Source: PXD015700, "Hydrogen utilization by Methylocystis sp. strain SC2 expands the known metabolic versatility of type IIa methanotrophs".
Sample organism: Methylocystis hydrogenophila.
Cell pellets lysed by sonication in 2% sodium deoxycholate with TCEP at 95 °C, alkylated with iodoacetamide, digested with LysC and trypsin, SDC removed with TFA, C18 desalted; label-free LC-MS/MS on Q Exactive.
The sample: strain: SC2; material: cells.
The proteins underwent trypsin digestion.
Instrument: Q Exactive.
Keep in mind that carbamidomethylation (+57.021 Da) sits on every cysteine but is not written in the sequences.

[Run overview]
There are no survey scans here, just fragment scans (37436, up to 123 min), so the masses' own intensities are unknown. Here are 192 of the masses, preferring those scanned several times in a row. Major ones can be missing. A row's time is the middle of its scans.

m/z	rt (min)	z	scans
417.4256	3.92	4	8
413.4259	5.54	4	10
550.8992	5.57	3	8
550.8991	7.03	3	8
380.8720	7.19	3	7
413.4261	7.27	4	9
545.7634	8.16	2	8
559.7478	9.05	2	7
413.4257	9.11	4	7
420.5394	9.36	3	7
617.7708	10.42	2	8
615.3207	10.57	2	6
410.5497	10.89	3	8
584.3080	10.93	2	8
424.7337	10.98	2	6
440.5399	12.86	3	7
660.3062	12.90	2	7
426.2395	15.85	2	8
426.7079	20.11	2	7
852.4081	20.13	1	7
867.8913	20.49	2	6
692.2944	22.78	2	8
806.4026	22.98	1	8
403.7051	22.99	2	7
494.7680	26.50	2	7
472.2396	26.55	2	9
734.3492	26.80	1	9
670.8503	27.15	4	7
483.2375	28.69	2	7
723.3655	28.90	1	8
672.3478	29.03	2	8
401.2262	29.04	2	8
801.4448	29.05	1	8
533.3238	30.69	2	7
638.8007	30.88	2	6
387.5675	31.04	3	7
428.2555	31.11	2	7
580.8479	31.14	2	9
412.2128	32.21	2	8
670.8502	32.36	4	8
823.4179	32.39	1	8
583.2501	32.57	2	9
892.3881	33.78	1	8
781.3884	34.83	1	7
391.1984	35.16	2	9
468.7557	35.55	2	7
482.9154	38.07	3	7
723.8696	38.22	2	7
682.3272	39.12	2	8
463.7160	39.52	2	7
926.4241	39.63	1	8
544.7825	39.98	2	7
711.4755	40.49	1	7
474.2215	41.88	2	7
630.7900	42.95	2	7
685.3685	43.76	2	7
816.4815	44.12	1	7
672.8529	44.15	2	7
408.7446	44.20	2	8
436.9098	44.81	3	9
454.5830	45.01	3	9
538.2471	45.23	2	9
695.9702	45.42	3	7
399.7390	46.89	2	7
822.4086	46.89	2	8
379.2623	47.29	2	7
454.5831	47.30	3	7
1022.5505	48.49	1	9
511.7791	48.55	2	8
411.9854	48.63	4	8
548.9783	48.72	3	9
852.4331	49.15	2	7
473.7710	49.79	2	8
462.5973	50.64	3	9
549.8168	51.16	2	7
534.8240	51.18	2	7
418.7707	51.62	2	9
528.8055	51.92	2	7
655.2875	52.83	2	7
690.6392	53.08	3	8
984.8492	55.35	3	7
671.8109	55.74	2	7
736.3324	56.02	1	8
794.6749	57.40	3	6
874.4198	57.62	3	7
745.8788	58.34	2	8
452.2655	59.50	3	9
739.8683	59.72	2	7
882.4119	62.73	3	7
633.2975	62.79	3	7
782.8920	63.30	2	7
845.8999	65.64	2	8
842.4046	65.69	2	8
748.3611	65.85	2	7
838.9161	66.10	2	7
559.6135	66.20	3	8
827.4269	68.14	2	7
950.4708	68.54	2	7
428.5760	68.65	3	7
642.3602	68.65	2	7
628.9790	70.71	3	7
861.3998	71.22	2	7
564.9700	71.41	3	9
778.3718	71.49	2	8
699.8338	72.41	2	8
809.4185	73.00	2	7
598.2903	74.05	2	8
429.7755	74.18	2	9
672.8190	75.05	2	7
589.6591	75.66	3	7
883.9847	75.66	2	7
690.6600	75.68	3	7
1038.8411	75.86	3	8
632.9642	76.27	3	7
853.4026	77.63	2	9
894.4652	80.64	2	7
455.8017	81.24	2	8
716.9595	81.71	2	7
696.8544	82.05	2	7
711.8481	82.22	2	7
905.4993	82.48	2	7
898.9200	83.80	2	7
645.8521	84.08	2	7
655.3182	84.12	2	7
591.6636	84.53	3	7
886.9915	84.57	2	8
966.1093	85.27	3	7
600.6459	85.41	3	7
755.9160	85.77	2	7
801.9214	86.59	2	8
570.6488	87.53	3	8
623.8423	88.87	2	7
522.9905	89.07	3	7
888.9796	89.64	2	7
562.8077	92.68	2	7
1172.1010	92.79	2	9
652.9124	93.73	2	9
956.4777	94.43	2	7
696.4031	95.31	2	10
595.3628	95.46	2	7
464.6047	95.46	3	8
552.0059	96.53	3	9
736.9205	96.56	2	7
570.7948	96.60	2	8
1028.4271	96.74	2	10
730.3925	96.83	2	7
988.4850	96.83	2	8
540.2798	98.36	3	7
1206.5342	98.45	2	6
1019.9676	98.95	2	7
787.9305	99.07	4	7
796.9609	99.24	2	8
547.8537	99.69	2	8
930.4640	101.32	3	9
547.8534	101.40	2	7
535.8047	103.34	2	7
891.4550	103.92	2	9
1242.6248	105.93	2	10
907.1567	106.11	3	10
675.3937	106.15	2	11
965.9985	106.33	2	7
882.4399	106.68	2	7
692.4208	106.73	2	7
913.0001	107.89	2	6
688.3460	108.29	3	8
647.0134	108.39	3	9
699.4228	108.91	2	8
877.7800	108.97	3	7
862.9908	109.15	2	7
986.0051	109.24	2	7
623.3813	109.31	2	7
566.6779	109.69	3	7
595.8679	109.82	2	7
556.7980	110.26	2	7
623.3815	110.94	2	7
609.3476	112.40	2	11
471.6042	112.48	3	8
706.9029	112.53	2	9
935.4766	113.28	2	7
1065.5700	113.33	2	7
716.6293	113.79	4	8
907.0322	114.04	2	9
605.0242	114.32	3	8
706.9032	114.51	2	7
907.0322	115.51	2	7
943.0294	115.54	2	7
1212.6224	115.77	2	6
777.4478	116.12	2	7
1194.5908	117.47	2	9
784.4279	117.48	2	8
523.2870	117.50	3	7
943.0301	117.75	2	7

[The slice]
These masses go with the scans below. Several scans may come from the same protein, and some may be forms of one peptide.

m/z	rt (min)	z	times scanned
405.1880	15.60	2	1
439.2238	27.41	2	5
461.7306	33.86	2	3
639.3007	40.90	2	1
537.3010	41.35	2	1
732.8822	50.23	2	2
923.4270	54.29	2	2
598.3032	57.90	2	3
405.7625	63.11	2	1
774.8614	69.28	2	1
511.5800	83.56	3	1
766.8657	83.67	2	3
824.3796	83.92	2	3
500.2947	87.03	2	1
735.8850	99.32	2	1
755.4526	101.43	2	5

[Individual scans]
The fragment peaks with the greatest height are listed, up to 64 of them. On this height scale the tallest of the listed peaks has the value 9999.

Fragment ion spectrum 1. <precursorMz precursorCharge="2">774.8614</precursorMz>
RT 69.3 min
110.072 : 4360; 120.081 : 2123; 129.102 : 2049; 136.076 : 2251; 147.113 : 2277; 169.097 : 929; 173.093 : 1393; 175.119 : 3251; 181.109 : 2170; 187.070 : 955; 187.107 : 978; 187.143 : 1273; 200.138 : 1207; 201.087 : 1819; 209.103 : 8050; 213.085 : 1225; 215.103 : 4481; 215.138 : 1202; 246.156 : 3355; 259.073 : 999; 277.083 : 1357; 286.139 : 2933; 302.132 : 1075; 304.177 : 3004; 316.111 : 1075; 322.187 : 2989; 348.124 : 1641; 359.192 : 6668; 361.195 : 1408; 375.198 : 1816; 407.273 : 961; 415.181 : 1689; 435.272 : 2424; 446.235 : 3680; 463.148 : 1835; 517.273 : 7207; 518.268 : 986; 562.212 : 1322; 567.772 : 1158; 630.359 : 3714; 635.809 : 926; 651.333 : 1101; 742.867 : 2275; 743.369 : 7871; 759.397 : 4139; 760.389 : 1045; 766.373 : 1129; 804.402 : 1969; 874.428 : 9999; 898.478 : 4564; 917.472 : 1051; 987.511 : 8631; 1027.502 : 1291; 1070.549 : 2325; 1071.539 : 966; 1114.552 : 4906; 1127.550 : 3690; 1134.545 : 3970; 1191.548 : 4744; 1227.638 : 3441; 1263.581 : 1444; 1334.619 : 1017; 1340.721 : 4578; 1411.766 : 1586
Interpretation: VDAEM(ox)LDEIAAEAR
Estimated confidence: confident
Identified fragments:
* 175.12 = y1
* 187.11 = a2
* 215.10 = b2
* 246.16 = y2
* 286.14 = b3
* 316.11 = internal-DAE
* 348.12 = internal-AEM(ox)
* 375.20 = y3
* 415.18 = b4
* 446.24 = y4
* 463.15 = internal-DAEM(ox)
* 517.27 = y5
* 562.21 = b5
* 567.77 = y10++
* 630.36 = y6
* 742.87 = parent-CH4SO++
* 759.40 = y7
* 874.43 = y8
* 987.51 = y9
* 1070.55 = y10-CH4SO
* 1134.55 = y10
* 1263.58 = y11
* 1334.62 = y12

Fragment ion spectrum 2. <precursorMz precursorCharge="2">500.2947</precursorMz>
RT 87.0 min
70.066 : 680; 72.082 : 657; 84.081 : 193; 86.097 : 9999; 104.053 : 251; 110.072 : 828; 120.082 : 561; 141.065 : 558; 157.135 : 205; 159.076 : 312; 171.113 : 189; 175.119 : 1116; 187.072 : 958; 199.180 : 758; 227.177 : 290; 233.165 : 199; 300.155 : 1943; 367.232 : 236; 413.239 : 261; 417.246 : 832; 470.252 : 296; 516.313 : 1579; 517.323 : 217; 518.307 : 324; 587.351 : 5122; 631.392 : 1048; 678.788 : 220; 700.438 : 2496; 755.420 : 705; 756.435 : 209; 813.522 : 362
Interpretation: ADLLAVLER
Estimated confidence: confident
Identified fragments:
* 72.08 = imm V
* 86.10 = imm L/I
* 159.08 = a2
* 171.11 = internal-AV
* 175.12 = y1
* 187.07 = b2
* 199.18 = internal-LL-CO
* 227.18 = internal-LL
* 300.16 = b3
* 413.24 = b4
* 417.25 = y3
* 516.31 = y4
* 587.35 = y5
* 700.44 = y6
* 813.52 = y7

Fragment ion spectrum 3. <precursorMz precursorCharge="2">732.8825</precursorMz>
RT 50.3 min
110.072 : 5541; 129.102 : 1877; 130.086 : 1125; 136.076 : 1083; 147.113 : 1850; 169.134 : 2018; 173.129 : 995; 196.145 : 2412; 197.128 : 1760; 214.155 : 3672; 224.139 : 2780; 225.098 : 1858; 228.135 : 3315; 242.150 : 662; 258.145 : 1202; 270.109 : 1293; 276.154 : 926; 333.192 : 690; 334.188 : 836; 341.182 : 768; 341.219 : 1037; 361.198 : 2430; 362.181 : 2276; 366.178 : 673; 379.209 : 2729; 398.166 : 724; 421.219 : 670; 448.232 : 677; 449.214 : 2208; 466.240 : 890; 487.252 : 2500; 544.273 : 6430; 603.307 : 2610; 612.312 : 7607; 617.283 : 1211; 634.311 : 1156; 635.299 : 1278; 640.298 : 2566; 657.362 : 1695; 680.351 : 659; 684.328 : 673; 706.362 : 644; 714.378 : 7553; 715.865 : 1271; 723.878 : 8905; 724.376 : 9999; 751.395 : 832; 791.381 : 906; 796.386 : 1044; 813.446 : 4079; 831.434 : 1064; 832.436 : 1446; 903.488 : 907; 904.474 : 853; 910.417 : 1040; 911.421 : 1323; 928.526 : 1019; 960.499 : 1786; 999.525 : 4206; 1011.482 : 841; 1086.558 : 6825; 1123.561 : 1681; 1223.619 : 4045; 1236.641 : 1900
Interpretation: QIHSWVGLGPNEK
Estimated confidence: confident
Identified fragments:
* 110.07 = imm H
* 129.10 = y1-H2O
* 130.09 = y1-NH3
* 147.11 = y1
* 214.16 = a2
* 224.14 = b2-H2O
* 225.10 = internal-HS
* 228.14 = internal-GLG
* 242.15 = b2
* 258.15 = y2-H2O
* 276.15 = y2
* 361.20 = b3-H2O
* 362.18 = b3-NH3
* 379.21 = b3
* 398.17 = internal-GPNE
* 448.23 = b4-H2O
* 449.21 = b4-NH3
* 466.24 = b4
* 487.25 = y4
* 544.27 = y5
* 603.31 = y11-H2O++
* 612.31 = y11++
* 634.31 = b5-H2O
* 635.30 = b5-NH3
* 657.36 = y6
* 714.38 = y7
* 723.88 = parent-H2O++
* 724.38 = parent-NH3++
* 751.40 = b6
* 791.38 = b7-NH3
* 813.45 = y8
* 903.49 = b8-H2O
* 904.47 = b8-NH3
* 960.50 = b9-H2O
* 999.53 = y9
* 1086.56 = y10
* 1223.62 = y11

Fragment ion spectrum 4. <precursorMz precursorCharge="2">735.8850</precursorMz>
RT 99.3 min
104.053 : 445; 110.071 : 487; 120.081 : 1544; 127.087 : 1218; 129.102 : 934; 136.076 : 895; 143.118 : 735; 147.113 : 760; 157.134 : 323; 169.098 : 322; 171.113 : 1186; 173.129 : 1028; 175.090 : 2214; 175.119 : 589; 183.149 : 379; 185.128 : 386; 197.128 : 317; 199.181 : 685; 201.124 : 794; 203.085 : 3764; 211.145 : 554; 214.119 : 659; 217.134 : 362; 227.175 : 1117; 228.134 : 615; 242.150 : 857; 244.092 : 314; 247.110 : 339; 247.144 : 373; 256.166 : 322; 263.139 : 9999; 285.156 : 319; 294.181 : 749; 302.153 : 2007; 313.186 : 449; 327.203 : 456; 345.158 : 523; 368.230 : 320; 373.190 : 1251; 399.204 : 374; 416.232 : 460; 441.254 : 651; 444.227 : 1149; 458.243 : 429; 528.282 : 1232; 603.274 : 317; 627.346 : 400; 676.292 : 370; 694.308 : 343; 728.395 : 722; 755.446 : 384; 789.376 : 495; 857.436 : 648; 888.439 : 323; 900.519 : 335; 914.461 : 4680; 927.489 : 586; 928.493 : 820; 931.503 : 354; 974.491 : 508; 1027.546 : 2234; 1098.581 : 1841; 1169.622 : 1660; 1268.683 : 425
Interpretation: AMVAALGETVSFFK
Estimated confidence: confident
Identified fragments:
* 104.05 = imm M
* 120.08 = imm F
* 129.10 = y1-H2O
* 143.12 = internal-VA-CO
* 147.11 = y1
* 157.13 = internal-AL-CO
* 171.11 = internal-VA
* 173.13 = internal-TV-CO
* 175.09 = a2
* 185.13 = internal-AL
* 201.12 = internal-TV
* 203.09 = b2
* 242.15 = internal-VAA
* 256.17 = internal-AAL
* 294.18 = y2
* 302.15 = b3
* 313.19 = internal-AALG
* 373.19 = b4
* 416.23 = a5
* 444.23 = b5
* 528.28 = y4
* 627.35 = y5
* 728.40 = y6
* 857.44 = y7
* 914.46 = y8
* 1027.55 = y9
* 1098.58 = y10
* 1169.62 = y11
* 1268.68 = y12

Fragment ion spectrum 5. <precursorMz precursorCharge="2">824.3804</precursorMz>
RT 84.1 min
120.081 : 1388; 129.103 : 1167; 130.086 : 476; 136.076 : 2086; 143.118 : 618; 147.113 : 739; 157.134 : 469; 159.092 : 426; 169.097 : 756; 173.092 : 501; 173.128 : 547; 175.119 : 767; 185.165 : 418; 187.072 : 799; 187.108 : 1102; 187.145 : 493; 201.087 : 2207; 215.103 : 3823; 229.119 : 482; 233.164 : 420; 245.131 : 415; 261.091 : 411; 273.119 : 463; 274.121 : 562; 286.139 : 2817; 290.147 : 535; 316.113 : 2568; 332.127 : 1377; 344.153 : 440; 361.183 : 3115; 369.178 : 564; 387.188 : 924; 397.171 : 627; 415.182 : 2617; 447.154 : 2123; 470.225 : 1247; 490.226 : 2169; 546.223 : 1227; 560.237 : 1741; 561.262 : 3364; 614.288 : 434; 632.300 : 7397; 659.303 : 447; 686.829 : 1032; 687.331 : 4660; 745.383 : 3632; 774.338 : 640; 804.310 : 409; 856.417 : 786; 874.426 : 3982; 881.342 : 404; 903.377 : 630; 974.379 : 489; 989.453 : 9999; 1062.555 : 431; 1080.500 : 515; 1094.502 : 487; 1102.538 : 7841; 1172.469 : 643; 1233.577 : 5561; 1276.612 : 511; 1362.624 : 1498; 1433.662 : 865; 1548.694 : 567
Compared with scan 1, the neutral mass is about 99.04 Da heavier. Shared peaks include scan 1's b2, b3 and b4. Shifted by that mass: scan 1's y10 to 1233.58 (y11 here), y11 to 1362.62 (y12 here), y12 to 1433.66 (y13 here).
Interpretation: VDAEMLDEIAAEARD
Estimated confidence: confident
Identified fragments:
* 173.09 = internal-AE-CO
* 187.07 = internal-DA
* 187.11 = a2
* 201.09 = internal-AE
* 215.10 = b2
* 229.12 = internal-LD
* 245.13 = internal-ML
* 261.09 = internal-EM
* 273.12 = y2-NH3
* 286.14 = b3
* 290.15 = y2
* 316.11 = internal-DAE
* 332.13 = internal-AEM
* 344.15 = y3-NH3
* 361.18 = y3
* 387.19 = a4
* 397.17 = b4-H2O
* 415.18 = b4
* 447.15 = internal-DAEM
* 490.23 = y4
* 546.22 = b5
* 561.26 = y5
* 614.29 = y6-H2O
* 632.30 = y6
* 659.30 = b6
* 745.38 = y7
* 774.34 = b7
* 856.42 = y8-H2O
* 874.43 = y8
* 903.38 = b8
* 989.45 = y9
* 1102.54 = y10
* 1233.58 = y11
* 1362.62 = y12
* 1433.66 = y13
* 1548.69 = y14

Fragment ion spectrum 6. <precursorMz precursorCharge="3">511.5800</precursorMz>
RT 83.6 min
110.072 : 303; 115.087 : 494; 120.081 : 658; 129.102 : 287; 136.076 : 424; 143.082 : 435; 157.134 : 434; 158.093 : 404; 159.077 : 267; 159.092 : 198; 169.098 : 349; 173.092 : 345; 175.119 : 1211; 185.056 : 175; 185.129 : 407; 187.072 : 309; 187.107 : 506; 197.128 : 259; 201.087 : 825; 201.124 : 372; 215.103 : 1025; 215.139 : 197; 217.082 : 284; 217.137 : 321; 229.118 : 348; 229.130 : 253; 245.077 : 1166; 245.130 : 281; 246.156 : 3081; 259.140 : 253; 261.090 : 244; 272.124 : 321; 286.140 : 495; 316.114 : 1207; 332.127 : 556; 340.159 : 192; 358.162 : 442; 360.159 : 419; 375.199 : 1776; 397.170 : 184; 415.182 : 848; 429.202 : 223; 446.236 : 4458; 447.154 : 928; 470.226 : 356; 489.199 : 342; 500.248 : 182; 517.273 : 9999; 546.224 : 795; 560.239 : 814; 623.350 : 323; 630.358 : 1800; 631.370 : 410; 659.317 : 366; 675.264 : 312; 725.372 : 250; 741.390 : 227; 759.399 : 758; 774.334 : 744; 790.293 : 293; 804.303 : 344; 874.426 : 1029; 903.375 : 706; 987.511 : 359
Compared with scan 1, this peptide measures about 15.99 Da lighter. Shared peaks include scan 1's y2, y3, y4, y5, y6, y7, y8 and y9. Shifted by that mass: that scan's b5 to 546.22.
Interpretation: VDAEMLDEIAAEAR
Estimated confidence: confident
Identified fragments:
* 115.09 = internal-AA-CO
* 143.08 = internal-AA
* 157.13 = internal-IA-CO
* 158.09 = y1-NH3
* 159.08 = internal-DA-CO
* 173.09 = internal-AE-CO
* 175.12 = y1
* 185.13 = internal-IA
* 187.07 = internal-DA
* 187.11 = a2
* 201.09 = internal-AE
* 201.12 = internal-LD-CO
* 215.10 = b2
* 217.08 = internal-DE-CO
* 217.14 = internal-ML-CO
* 229.12 = internal-LD
* 229.13 = y2-NH3
* 245.08 = internal-DE
* 245.13 = internal-ML
* 246.16 = y2
* 259.14 = y5++
* 261.09 = internal-EM
* 272.12 = internal-AAE
* 286.14 = b3
* 316.11 = internal-DAE
* 332.13 = internal-AEM
* 358.16 = internal-LDE
* 360.16 = internal-MLD
* 375.20 = y3
* 397.17 = b4-H2O
* 415.18 = b4
* 446.24 = y4
* 447.15 = internal-DAEM
* 489.20 = internal-EMLD
* 500.25 = y5-NH3
* 517.27 = y5
* 546.22 = b5
* 630.36 = y6
* 741.39 = y7-H2O
* 759.40 = y7
* 774.33 = b7
* 874.43 = y8
* 903.38 = b8
* 987.51 = y9

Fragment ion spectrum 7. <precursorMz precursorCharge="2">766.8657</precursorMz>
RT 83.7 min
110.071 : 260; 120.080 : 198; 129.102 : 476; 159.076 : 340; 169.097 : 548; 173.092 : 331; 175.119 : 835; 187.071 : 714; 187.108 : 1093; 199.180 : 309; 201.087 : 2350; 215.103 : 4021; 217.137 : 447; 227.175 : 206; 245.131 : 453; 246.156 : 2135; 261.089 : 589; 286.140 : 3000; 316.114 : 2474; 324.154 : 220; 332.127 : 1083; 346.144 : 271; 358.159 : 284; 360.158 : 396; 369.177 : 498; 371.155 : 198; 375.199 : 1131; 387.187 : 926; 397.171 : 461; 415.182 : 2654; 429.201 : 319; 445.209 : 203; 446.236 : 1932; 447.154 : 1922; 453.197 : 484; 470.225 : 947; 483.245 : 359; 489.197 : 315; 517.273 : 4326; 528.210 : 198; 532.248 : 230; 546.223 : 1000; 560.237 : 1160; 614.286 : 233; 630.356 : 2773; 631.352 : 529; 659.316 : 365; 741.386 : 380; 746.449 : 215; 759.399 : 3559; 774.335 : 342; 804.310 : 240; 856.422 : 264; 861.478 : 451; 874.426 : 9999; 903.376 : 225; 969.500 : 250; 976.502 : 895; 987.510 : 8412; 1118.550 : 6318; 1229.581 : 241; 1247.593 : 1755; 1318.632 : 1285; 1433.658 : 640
Same neutral mass as scan 6, in a different charge state and at about the same time. Recurring here: scan 6's y2, y3, y4, y5, y6, y7, y8 and y9.
Interpretation: VDAEMLDEIAAEAR
Estimated confidence: confident
Identified fragments:
* 159.08 = internal-DA-CO
* 173.09 = internal-AE-CO
* 175.12 = y1
* 187.07 = internal-DA
* 187.11 = a2
* 201.09 = internal-AE
* 215.10 = b2
* 217.14 = internal-ML-CO
* 245.13 = internal-ML
* 246.16 = y2
* 261.09 = internal-EM
* 286.14 = b3
* 316.11 = internal-DAE
* 332.13 = internal-AEM
* 358.16 = internal-LDE
* 360.16 = internal-MLD
* 375.20 = y3
* 387.19 = a4
* 397.17 = b4-H2O
* 415.18 = b4
* 429.20 = internal-DEIA
* 445.21 = internal-AEML
* 446.24 = y4
* 447.15 = internal-DAEM
* 517.27 = y5
* 528.21 = b5-H2O
* 546.22 = b5
* 630.36 = y6
* 741.39 = y7-H2O
* 759.40 = y7
* 774.34 = b7
* 856.42 = y8-H2O
* 874.43 = y8
* 903.38 = b8
* 969.50 = y9-H2O
* 987.51 = y9
* 1118.55 = y10
* 1229.58 = y11-H2O
* 1247.59 = y11
* 1318.63 = y12
* 1433.66 = y13

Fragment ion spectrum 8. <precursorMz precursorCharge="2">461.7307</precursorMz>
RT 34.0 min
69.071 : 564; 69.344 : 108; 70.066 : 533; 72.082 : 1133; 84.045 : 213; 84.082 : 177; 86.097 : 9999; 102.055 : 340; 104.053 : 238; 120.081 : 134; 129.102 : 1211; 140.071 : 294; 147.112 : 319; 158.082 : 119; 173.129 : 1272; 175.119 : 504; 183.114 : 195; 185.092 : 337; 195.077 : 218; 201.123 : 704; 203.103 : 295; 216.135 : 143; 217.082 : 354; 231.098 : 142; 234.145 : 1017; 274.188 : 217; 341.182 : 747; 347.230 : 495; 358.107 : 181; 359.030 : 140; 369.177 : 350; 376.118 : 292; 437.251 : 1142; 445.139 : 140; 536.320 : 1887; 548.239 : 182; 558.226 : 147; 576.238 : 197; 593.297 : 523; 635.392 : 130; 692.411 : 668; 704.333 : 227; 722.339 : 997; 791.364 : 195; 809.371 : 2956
Interpretation: ISEMDISK
Estimated confidence: confident
Identified fragments:
* 84.05 = imm E-H2O
* 84.08 = imm K-NH3
* 86.10 = imm L/I
* 102.06 = imm E
* 104.05 = imm M
* 129.10 = y1-H2O
* 147.11 = y1
* 173.13 = a2
* 183.11 = b2-H2O
* 201.12 = b2
* 216.14 = y2-H2O
* 217.08 = internal-SE
* 234.15 = y2
* 347.23 = y3
* 358.11 = internal-EMD-H2O
* 376.12 = internal-EMD
* 548.24 = a5
* 558.23 = b5-H2O
* 576.24 = b5
* 593.30 = y5
* 704.33 = y6-H2O
* 722.34 = y6
* 791.36 = y7-H2O
* 809.37 = y7

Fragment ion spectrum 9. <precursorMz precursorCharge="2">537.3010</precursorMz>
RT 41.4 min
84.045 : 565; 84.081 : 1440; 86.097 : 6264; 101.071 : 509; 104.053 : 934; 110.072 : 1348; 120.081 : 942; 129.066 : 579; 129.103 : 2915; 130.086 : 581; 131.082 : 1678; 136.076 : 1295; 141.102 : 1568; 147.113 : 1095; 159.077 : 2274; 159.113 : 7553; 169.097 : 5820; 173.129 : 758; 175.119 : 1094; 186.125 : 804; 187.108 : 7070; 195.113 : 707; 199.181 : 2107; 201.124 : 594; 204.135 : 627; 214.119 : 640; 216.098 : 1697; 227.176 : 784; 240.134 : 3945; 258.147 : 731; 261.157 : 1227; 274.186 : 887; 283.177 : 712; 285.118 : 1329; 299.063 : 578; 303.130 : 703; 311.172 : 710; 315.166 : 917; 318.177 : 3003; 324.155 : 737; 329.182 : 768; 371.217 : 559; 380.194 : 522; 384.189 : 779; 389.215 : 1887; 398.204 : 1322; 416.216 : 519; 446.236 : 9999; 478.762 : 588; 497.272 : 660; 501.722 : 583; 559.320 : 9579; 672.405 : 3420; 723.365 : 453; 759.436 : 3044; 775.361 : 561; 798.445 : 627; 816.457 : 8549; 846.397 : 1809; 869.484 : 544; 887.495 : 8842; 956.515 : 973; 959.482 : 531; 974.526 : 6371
Interpretation: no reliable match

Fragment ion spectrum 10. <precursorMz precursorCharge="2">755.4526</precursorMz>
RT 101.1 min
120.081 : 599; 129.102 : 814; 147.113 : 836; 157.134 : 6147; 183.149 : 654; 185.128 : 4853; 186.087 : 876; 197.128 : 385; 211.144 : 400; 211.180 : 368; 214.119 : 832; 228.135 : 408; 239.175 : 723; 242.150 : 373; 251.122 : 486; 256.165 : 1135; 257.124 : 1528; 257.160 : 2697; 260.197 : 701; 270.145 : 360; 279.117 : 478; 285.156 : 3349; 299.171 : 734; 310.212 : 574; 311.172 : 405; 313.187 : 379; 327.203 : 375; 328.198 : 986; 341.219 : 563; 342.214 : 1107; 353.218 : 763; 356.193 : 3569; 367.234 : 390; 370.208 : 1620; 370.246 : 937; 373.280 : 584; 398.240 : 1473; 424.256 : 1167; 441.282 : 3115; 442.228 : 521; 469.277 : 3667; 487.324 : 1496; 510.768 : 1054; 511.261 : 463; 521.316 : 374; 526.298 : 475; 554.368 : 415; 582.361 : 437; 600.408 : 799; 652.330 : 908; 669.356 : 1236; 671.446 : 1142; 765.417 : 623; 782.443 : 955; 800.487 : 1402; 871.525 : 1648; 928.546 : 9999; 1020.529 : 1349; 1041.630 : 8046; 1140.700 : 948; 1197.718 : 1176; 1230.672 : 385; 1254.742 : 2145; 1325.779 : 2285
Interpretation: AIAGGVIGAEALNLIK
Estimated confidence: confident
Identified fragments:
* 129.10 = y1-H2O
* 147.11 = y1
* 157.13 = a2
* 185.13 = b2
* 186.09 = internal-AGG
* 214.12 = internal-GGV
* 228.14 = internal-LN
* 242.15 = internal-IAG
* 256.17 = b3
* 260.20 = y2
* 285.16 = internal-AGGV
* 299.17 = internal-ALN
* 313.19 = b4
* 327.20 = internal-GGVI
* 341.22 = internal-LNL
* 342.21 = a5
* 370.21 = b5
* 373.28 = y3
* 441.28 = a6
* 469.28 = b6
* 487.32 = y4
* 521.32 = y10++
* 554.37 = a7
* 582.36 = b7
* 600.41 = y5
* 671.45 = y6
* 800.49 = y7
* 871.53 = y8
* 928.55 = y9
* 1041.63 = y10
* 1140.70 = y11
* 1197.72 = y12
* 1254.74 = y13
* 1325.78 = y14

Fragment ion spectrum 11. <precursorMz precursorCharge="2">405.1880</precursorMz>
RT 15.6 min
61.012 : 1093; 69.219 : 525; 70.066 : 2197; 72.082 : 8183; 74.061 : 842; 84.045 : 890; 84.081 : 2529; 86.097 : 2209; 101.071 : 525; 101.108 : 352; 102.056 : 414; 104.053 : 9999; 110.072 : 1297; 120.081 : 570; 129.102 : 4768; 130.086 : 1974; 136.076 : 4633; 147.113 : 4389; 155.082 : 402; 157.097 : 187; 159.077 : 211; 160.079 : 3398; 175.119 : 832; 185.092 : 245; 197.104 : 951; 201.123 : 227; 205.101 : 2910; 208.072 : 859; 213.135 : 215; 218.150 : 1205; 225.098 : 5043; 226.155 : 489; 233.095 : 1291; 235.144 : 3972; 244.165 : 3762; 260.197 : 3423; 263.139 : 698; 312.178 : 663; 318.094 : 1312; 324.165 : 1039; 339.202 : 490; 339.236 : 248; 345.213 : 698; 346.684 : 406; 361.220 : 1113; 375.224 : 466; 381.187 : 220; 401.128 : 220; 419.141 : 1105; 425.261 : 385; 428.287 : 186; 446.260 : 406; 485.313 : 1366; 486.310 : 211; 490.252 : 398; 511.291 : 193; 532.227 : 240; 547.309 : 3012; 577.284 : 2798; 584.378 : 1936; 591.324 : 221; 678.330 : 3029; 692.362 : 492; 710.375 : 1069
Interpretation: MTSDDLK
Estimated confidence: confident
Identified fragments:
* 74.06 = imm T
* 84.08 = imm K-NH3
* 86.10 = imm L/I
* 101.11 = imm K
* 104.05 = imm M
* 129.10 = y1-H2O
* 130.09 = y1-NH3
* 147.11 = y1
* 205.10 = a2
* 233.10 = b2
* 260.20 = y2
* 318.09 = internal-SDD
* 375.22 = y3
* 419.14 = internal-TSDD
* 490.25 = y4
* 577.28 = y5
* 678.33 = y6
Probably mixed in: VYTTTPK (2+, m/z 405.22): y2 244.17, b2 263.14, y3 345.21, y4 446.26, y5 547.31, y6 710.38

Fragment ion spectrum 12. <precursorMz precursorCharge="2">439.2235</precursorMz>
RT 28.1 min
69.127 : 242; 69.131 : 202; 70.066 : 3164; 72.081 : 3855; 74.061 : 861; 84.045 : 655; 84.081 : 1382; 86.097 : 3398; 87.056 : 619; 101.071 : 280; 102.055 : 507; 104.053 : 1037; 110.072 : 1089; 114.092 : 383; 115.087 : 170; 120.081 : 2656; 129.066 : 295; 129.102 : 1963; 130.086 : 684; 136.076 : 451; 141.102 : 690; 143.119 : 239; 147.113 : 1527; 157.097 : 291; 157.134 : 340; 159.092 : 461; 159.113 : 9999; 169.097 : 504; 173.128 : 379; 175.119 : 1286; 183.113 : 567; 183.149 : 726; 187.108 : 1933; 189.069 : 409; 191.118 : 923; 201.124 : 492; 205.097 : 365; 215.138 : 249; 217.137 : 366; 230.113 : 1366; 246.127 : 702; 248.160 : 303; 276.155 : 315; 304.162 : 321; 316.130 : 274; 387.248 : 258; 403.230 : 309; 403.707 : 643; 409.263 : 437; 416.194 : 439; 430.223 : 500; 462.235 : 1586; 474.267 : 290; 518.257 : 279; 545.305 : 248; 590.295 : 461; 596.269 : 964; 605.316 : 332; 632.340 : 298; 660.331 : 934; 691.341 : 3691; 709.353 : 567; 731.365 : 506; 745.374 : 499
Interpretation: SVTQWEK
Estimated confidence: confident
Identified fragments:
* 72.08 = imm V
* 74.06 = imm T
* 84.05 = imm E-H2O
* 84.08 = imm K-NH3
* 101.07 = imm Q
* 102.06 = imm E
* 129.10 = y1-H2O
* 130.09 = y1-NH3
* 147.11 = y1
* 159.09 = imm W
* 159.11 = a2
* 169.10 = b2-H2O
* 173.13 = internal-VT-CO
* 183.11 = internal-VT-H2O
* 187.11 = b2
* 201.12 = internal-VT
* 230.11 = internal-TQ
* 276.16 = y2
* 316.13 = internal-WE
* 416.19 = internal-TQW
* 430.22 = parent-H2O++
* 462.24 = y3
* 590.30 = y4
* 691.34 = y5

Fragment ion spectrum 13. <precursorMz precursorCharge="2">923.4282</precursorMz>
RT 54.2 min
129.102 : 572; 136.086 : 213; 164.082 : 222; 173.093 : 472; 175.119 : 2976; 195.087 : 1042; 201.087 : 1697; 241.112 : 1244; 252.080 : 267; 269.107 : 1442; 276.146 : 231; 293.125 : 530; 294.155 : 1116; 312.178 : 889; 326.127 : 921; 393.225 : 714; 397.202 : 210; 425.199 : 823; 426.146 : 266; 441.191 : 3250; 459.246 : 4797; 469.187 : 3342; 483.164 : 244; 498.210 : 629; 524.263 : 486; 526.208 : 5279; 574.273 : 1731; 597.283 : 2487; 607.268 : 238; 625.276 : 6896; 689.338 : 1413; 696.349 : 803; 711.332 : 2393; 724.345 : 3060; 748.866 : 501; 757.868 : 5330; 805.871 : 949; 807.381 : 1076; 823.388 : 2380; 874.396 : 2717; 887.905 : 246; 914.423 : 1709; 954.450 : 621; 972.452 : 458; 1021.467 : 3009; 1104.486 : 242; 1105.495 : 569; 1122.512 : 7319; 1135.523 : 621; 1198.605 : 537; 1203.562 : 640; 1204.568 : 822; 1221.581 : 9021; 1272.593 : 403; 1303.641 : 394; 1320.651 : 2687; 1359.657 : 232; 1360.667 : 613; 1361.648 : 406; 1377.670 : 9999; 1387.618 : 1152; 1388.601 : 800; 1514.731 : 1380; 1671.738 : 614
Interpretation: AEMHGVVTFYHDFHR
Estimated confidence: confident
Identified fragments:
* 173.09 = a2
* 175.12 = y1
* 195.09 = internal-HG
* 201.09 = b2
* 241.11 = internal-MH-CO
* 269.11 = internal-MH
* 294.16 = internal-HGV
* 312.18 = y2
* 326.13 = internal-MHG
* 393.23 = internal-HGVV
* 425.20 = internal-MHGV
* 441.19 = a4
* 459.25 = y3
* 469.19 = b4
* 498.21 = a5
* 526.21 = b5
* 574.27 = y4
* 597.28 = a6
* 607.27 = b6-H2O
* 625.28 = b6
* 689.34 = y11++
* 696.35 = a7
* 711.33 = y5
* 724.35 = b7
* 748.87 = y12-H2O++
* 757.87 = y12++
* 807.38 = b8-H2O
* 823.39 = y13++
* 874.40 = y6
* 887.91 = y14++
* 914.42 = parent-H2O++
* 954.45 = b9-H2O
* 972.45 = b9
* 1021.47 = y7
* 1122.51 = y8
* 1135.52 = b10
* 1203.56 = y9-H2O
* 1204.57 = y9-H2O M+1
* 1221.58 = y9
* 1272.59 = b11
* 1320.65 = y10
* 1359.66 = y11-H2O
* 1377.67 = y11
* 1387.62 = b12
* 1514.73 = y12
* 1671.74 = b14

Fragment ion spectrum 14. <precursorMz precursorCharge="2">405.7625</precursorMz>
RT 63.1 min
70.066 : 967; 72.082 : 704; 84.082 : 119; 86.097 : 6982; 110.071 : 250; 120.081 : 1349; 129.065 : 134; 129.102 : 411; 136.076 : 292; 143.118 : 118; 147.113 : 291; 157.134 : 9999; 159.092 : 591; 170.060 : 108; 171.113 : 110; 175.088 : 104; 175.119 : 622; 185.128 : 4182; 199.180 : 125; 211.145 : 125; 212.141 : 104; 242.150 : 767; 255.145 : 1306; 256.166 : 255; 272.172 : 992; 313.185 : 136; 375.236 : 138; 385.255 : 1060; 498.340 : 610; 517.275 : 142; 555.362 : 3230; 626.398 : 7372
Interpretation: ALAGLLPR
Estimated confidence: confident
Identified fragments:
* 70.07 = imm P
* 86.10 = imm L/I
* 129.07 = internal-AG
* 143.12 = internal-GL-CO
* 157.13 = a2
* 171.11 = internal-GL
* 175.12 = y1
* 185.13 = b2
* 211.15 = internal-LP
* 242.15 = internal-LAG
* 255.15 = y2-NH3
* 256.17 = b3
* 272.17 = y2
* 313.19 = b4
* 385.26 = y3
* 498.34 = y4
* 555.36 = y5
* 626.40 = y6

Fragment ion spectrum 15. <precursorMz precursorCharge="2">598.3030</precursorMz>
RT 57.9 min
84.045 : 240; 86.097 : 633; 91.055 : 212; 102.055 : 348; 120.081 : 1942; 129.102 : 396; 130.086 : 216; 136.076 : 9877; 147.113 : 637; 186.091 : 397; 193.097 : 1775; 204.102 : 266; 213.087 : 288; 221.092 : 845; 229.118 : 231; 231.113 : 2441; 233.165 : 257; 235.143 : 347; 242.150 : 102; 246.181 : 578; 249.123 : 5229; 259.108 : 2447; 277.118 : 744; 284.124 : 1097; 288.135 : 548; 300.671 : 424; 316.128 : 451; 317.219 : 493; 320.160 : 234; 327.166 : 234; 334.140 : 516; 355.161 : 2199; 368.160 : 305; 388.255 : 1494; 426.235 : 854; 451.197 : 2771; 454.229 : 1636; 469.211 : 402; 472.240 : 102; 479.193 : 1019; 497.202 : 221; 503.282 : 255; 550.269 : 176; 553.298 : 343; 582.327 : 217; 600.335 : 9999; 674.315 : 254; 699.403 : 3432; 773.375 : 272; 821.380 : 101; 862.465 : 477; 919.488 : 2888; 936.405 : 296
Interpretation: EFGYVPDAAVK
Estimated confidence: confident
Identified fragments:
* 84.05 = imm E-H2O
* 102.06 = a1
* 120.08 = imm F
* 129.10 = y1-H2O
* 130.09 = y1-NH3
* 136.08 = imm Y
* 147.11 = y1
* 193.10 = internal-GY-CO
* 213.09 = internal-PD
* 221.09 = internal-GY
* 242.15 = internal-AAV
* 246.18 = y2
* 249.12 = a2
* 259.11 = b2-H2O
* 277.12 = b2
* 284.12 = internal-PDA
* 300.67 = y6++
* 316.13 = b3-H2O
* 317.22 = y3
* 320.16 = internal-GYV
* 334.14 = b3
* 355.16 = internal-PDAA
* 368.16 = internal-FGY
* 388.26 = y4
* 454.23 = internal-PDAAV
* 469.21 = a4
* 479.19 = b4-H2O
* 497.20 = b4
* 503.28 = y5
* 582.33 = y6-H2O
* 600.34 = y6
* 699.40 = y7
* 862.47 = y8
* 919.49 = y9

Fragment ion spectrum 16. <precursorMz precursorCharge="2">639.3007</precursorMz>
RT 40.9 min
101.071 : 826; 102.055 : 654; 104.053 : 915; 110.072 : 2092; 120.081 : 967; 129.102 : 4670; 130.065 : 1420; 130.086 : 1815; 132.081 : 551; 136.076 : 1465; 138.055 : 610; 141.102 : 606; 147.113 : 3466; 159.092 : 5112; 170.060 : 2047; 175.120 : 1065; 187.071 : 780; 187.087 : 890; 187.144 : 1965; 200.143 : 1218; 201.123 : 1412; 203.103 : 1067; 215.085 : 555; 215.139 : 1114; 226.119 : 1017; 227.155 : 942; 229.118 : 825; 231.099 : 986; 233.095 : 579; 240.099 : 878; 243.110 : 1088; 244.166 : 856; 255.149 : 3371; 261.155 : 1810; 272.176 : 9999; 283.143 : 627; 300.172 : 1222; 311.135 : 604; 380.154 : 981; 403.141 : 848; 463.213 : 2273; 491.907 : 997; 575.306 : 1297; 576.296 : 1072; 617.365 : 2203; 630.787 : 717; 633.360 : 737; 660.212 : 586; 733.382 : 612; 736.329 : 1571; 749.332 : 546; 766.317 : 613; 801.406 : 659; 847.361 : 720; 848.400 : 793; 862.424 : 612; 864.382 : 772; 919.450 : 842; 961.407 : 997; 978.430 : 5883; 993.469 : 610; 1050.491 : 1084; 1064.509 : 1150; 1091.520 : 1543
Interpretation: WINQCISDNK
Estimated confidence: confident
Identified fragments:
* 101.07 = imm Q
* 129.10 = y1-H2O
* 130.09 = y1-NH3
* 147.11 = y1
* 159.09 = imm W
* 201.12 = internal-IS
* 243.11 = internal-NQ
* 261.16 = y2
* 272.18 = a2
* 300.17 = b2
* 403.14 = internal-NQC
* 463.21 = y4
* 576.30 = y5
* 630.79 = parent-NH3++
* 736.33 = y6
* 847.36 = y7-NH3
* 864.38 = y7
* 961.41 = y8-NH3
* 978.43 = y8
* 1091.52 = y9

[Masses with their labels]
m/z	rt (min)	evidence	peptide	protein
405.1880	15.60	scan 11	MTSDDLK	Uncharacterized protein (A0ABX6EHI9)
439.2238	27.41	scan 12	SVTQWEK	Uncharacterized protein (A0ABX6EHI9)
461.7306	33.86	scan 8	ISEMDISK	DUF937 domain-containing protein (A0A3G8M9T5)
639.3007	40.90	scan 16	WINQCISDNK	Uncharacterized protein (A0ABX6EHI9)
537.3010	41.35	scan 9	not assigned	-
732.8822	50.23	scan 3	QIHSWVGLGPNEK	DUF937 domain-containing protein (A0A3G8M9T5)
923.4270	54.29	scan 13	AEMHGVVTFYHDFHR	Formate dehydrogenase subunit gamma (A0A3G8M0S5)
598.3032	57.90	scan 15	EFGYVPDAAVK	Formate dehydrogenase subunit gamma (A0A3G8M0S5)
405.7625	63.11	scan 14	ALAGLLPR	ccmA
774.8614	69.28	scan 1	VDAEM(ox)LDEIAAEAR	Formate dehydrogenase subunit gamma (A0A3G8M0S5)
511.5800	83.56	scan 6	VDAEMLDEIAAEAR	Formate dehydrogenase subunit gamma (A0A3G8M0S5)
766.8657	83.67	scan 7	VDAEMLDEIAAEAR	Formate dehydrogenase subunit gamma (A0A3G8M0S5)
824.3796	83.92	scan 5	VDAEMLDEIAAEARD	Formate dehydrogenase subunit gamma (A0A3G8M0S5)
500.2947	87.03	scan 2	ADLLAVLER	cysE
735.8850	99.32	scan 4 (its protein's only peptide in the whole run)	AMVAALGETVSFFK	pyrF (rests on one peptide)
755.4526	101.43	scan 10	AIAGGVIGAEALNLIK	DUF937 domain-containing protein (A0A3G8M9T5)

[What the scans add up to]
- Scans 1, 5, 6, 7, 13 and 15: 4 peptides of Formate dehydrogenase subunit gamma (EHO51_01445, A0A3G8M0S5, Methylocystis rosea). These scans cover residues 36-46, 57-71 and 143-157 of its 157 residues.
- Scans 3, 8 and 10: 3 peptides of DUF937 domain-containing protein (EHO51_15195, A0A3G8M9T5, Methylocystis rosea). These scans cover residues 6-21 and 45-65 of its 114 residues.
- Scans 11, 12 and 16: 3 peptides of Uncharacterized protein (F7D13_04395, A0ABX6EHI9, Methylocystis rosea). These scans cover residues 23-39 and 67-73 of its 89 residues.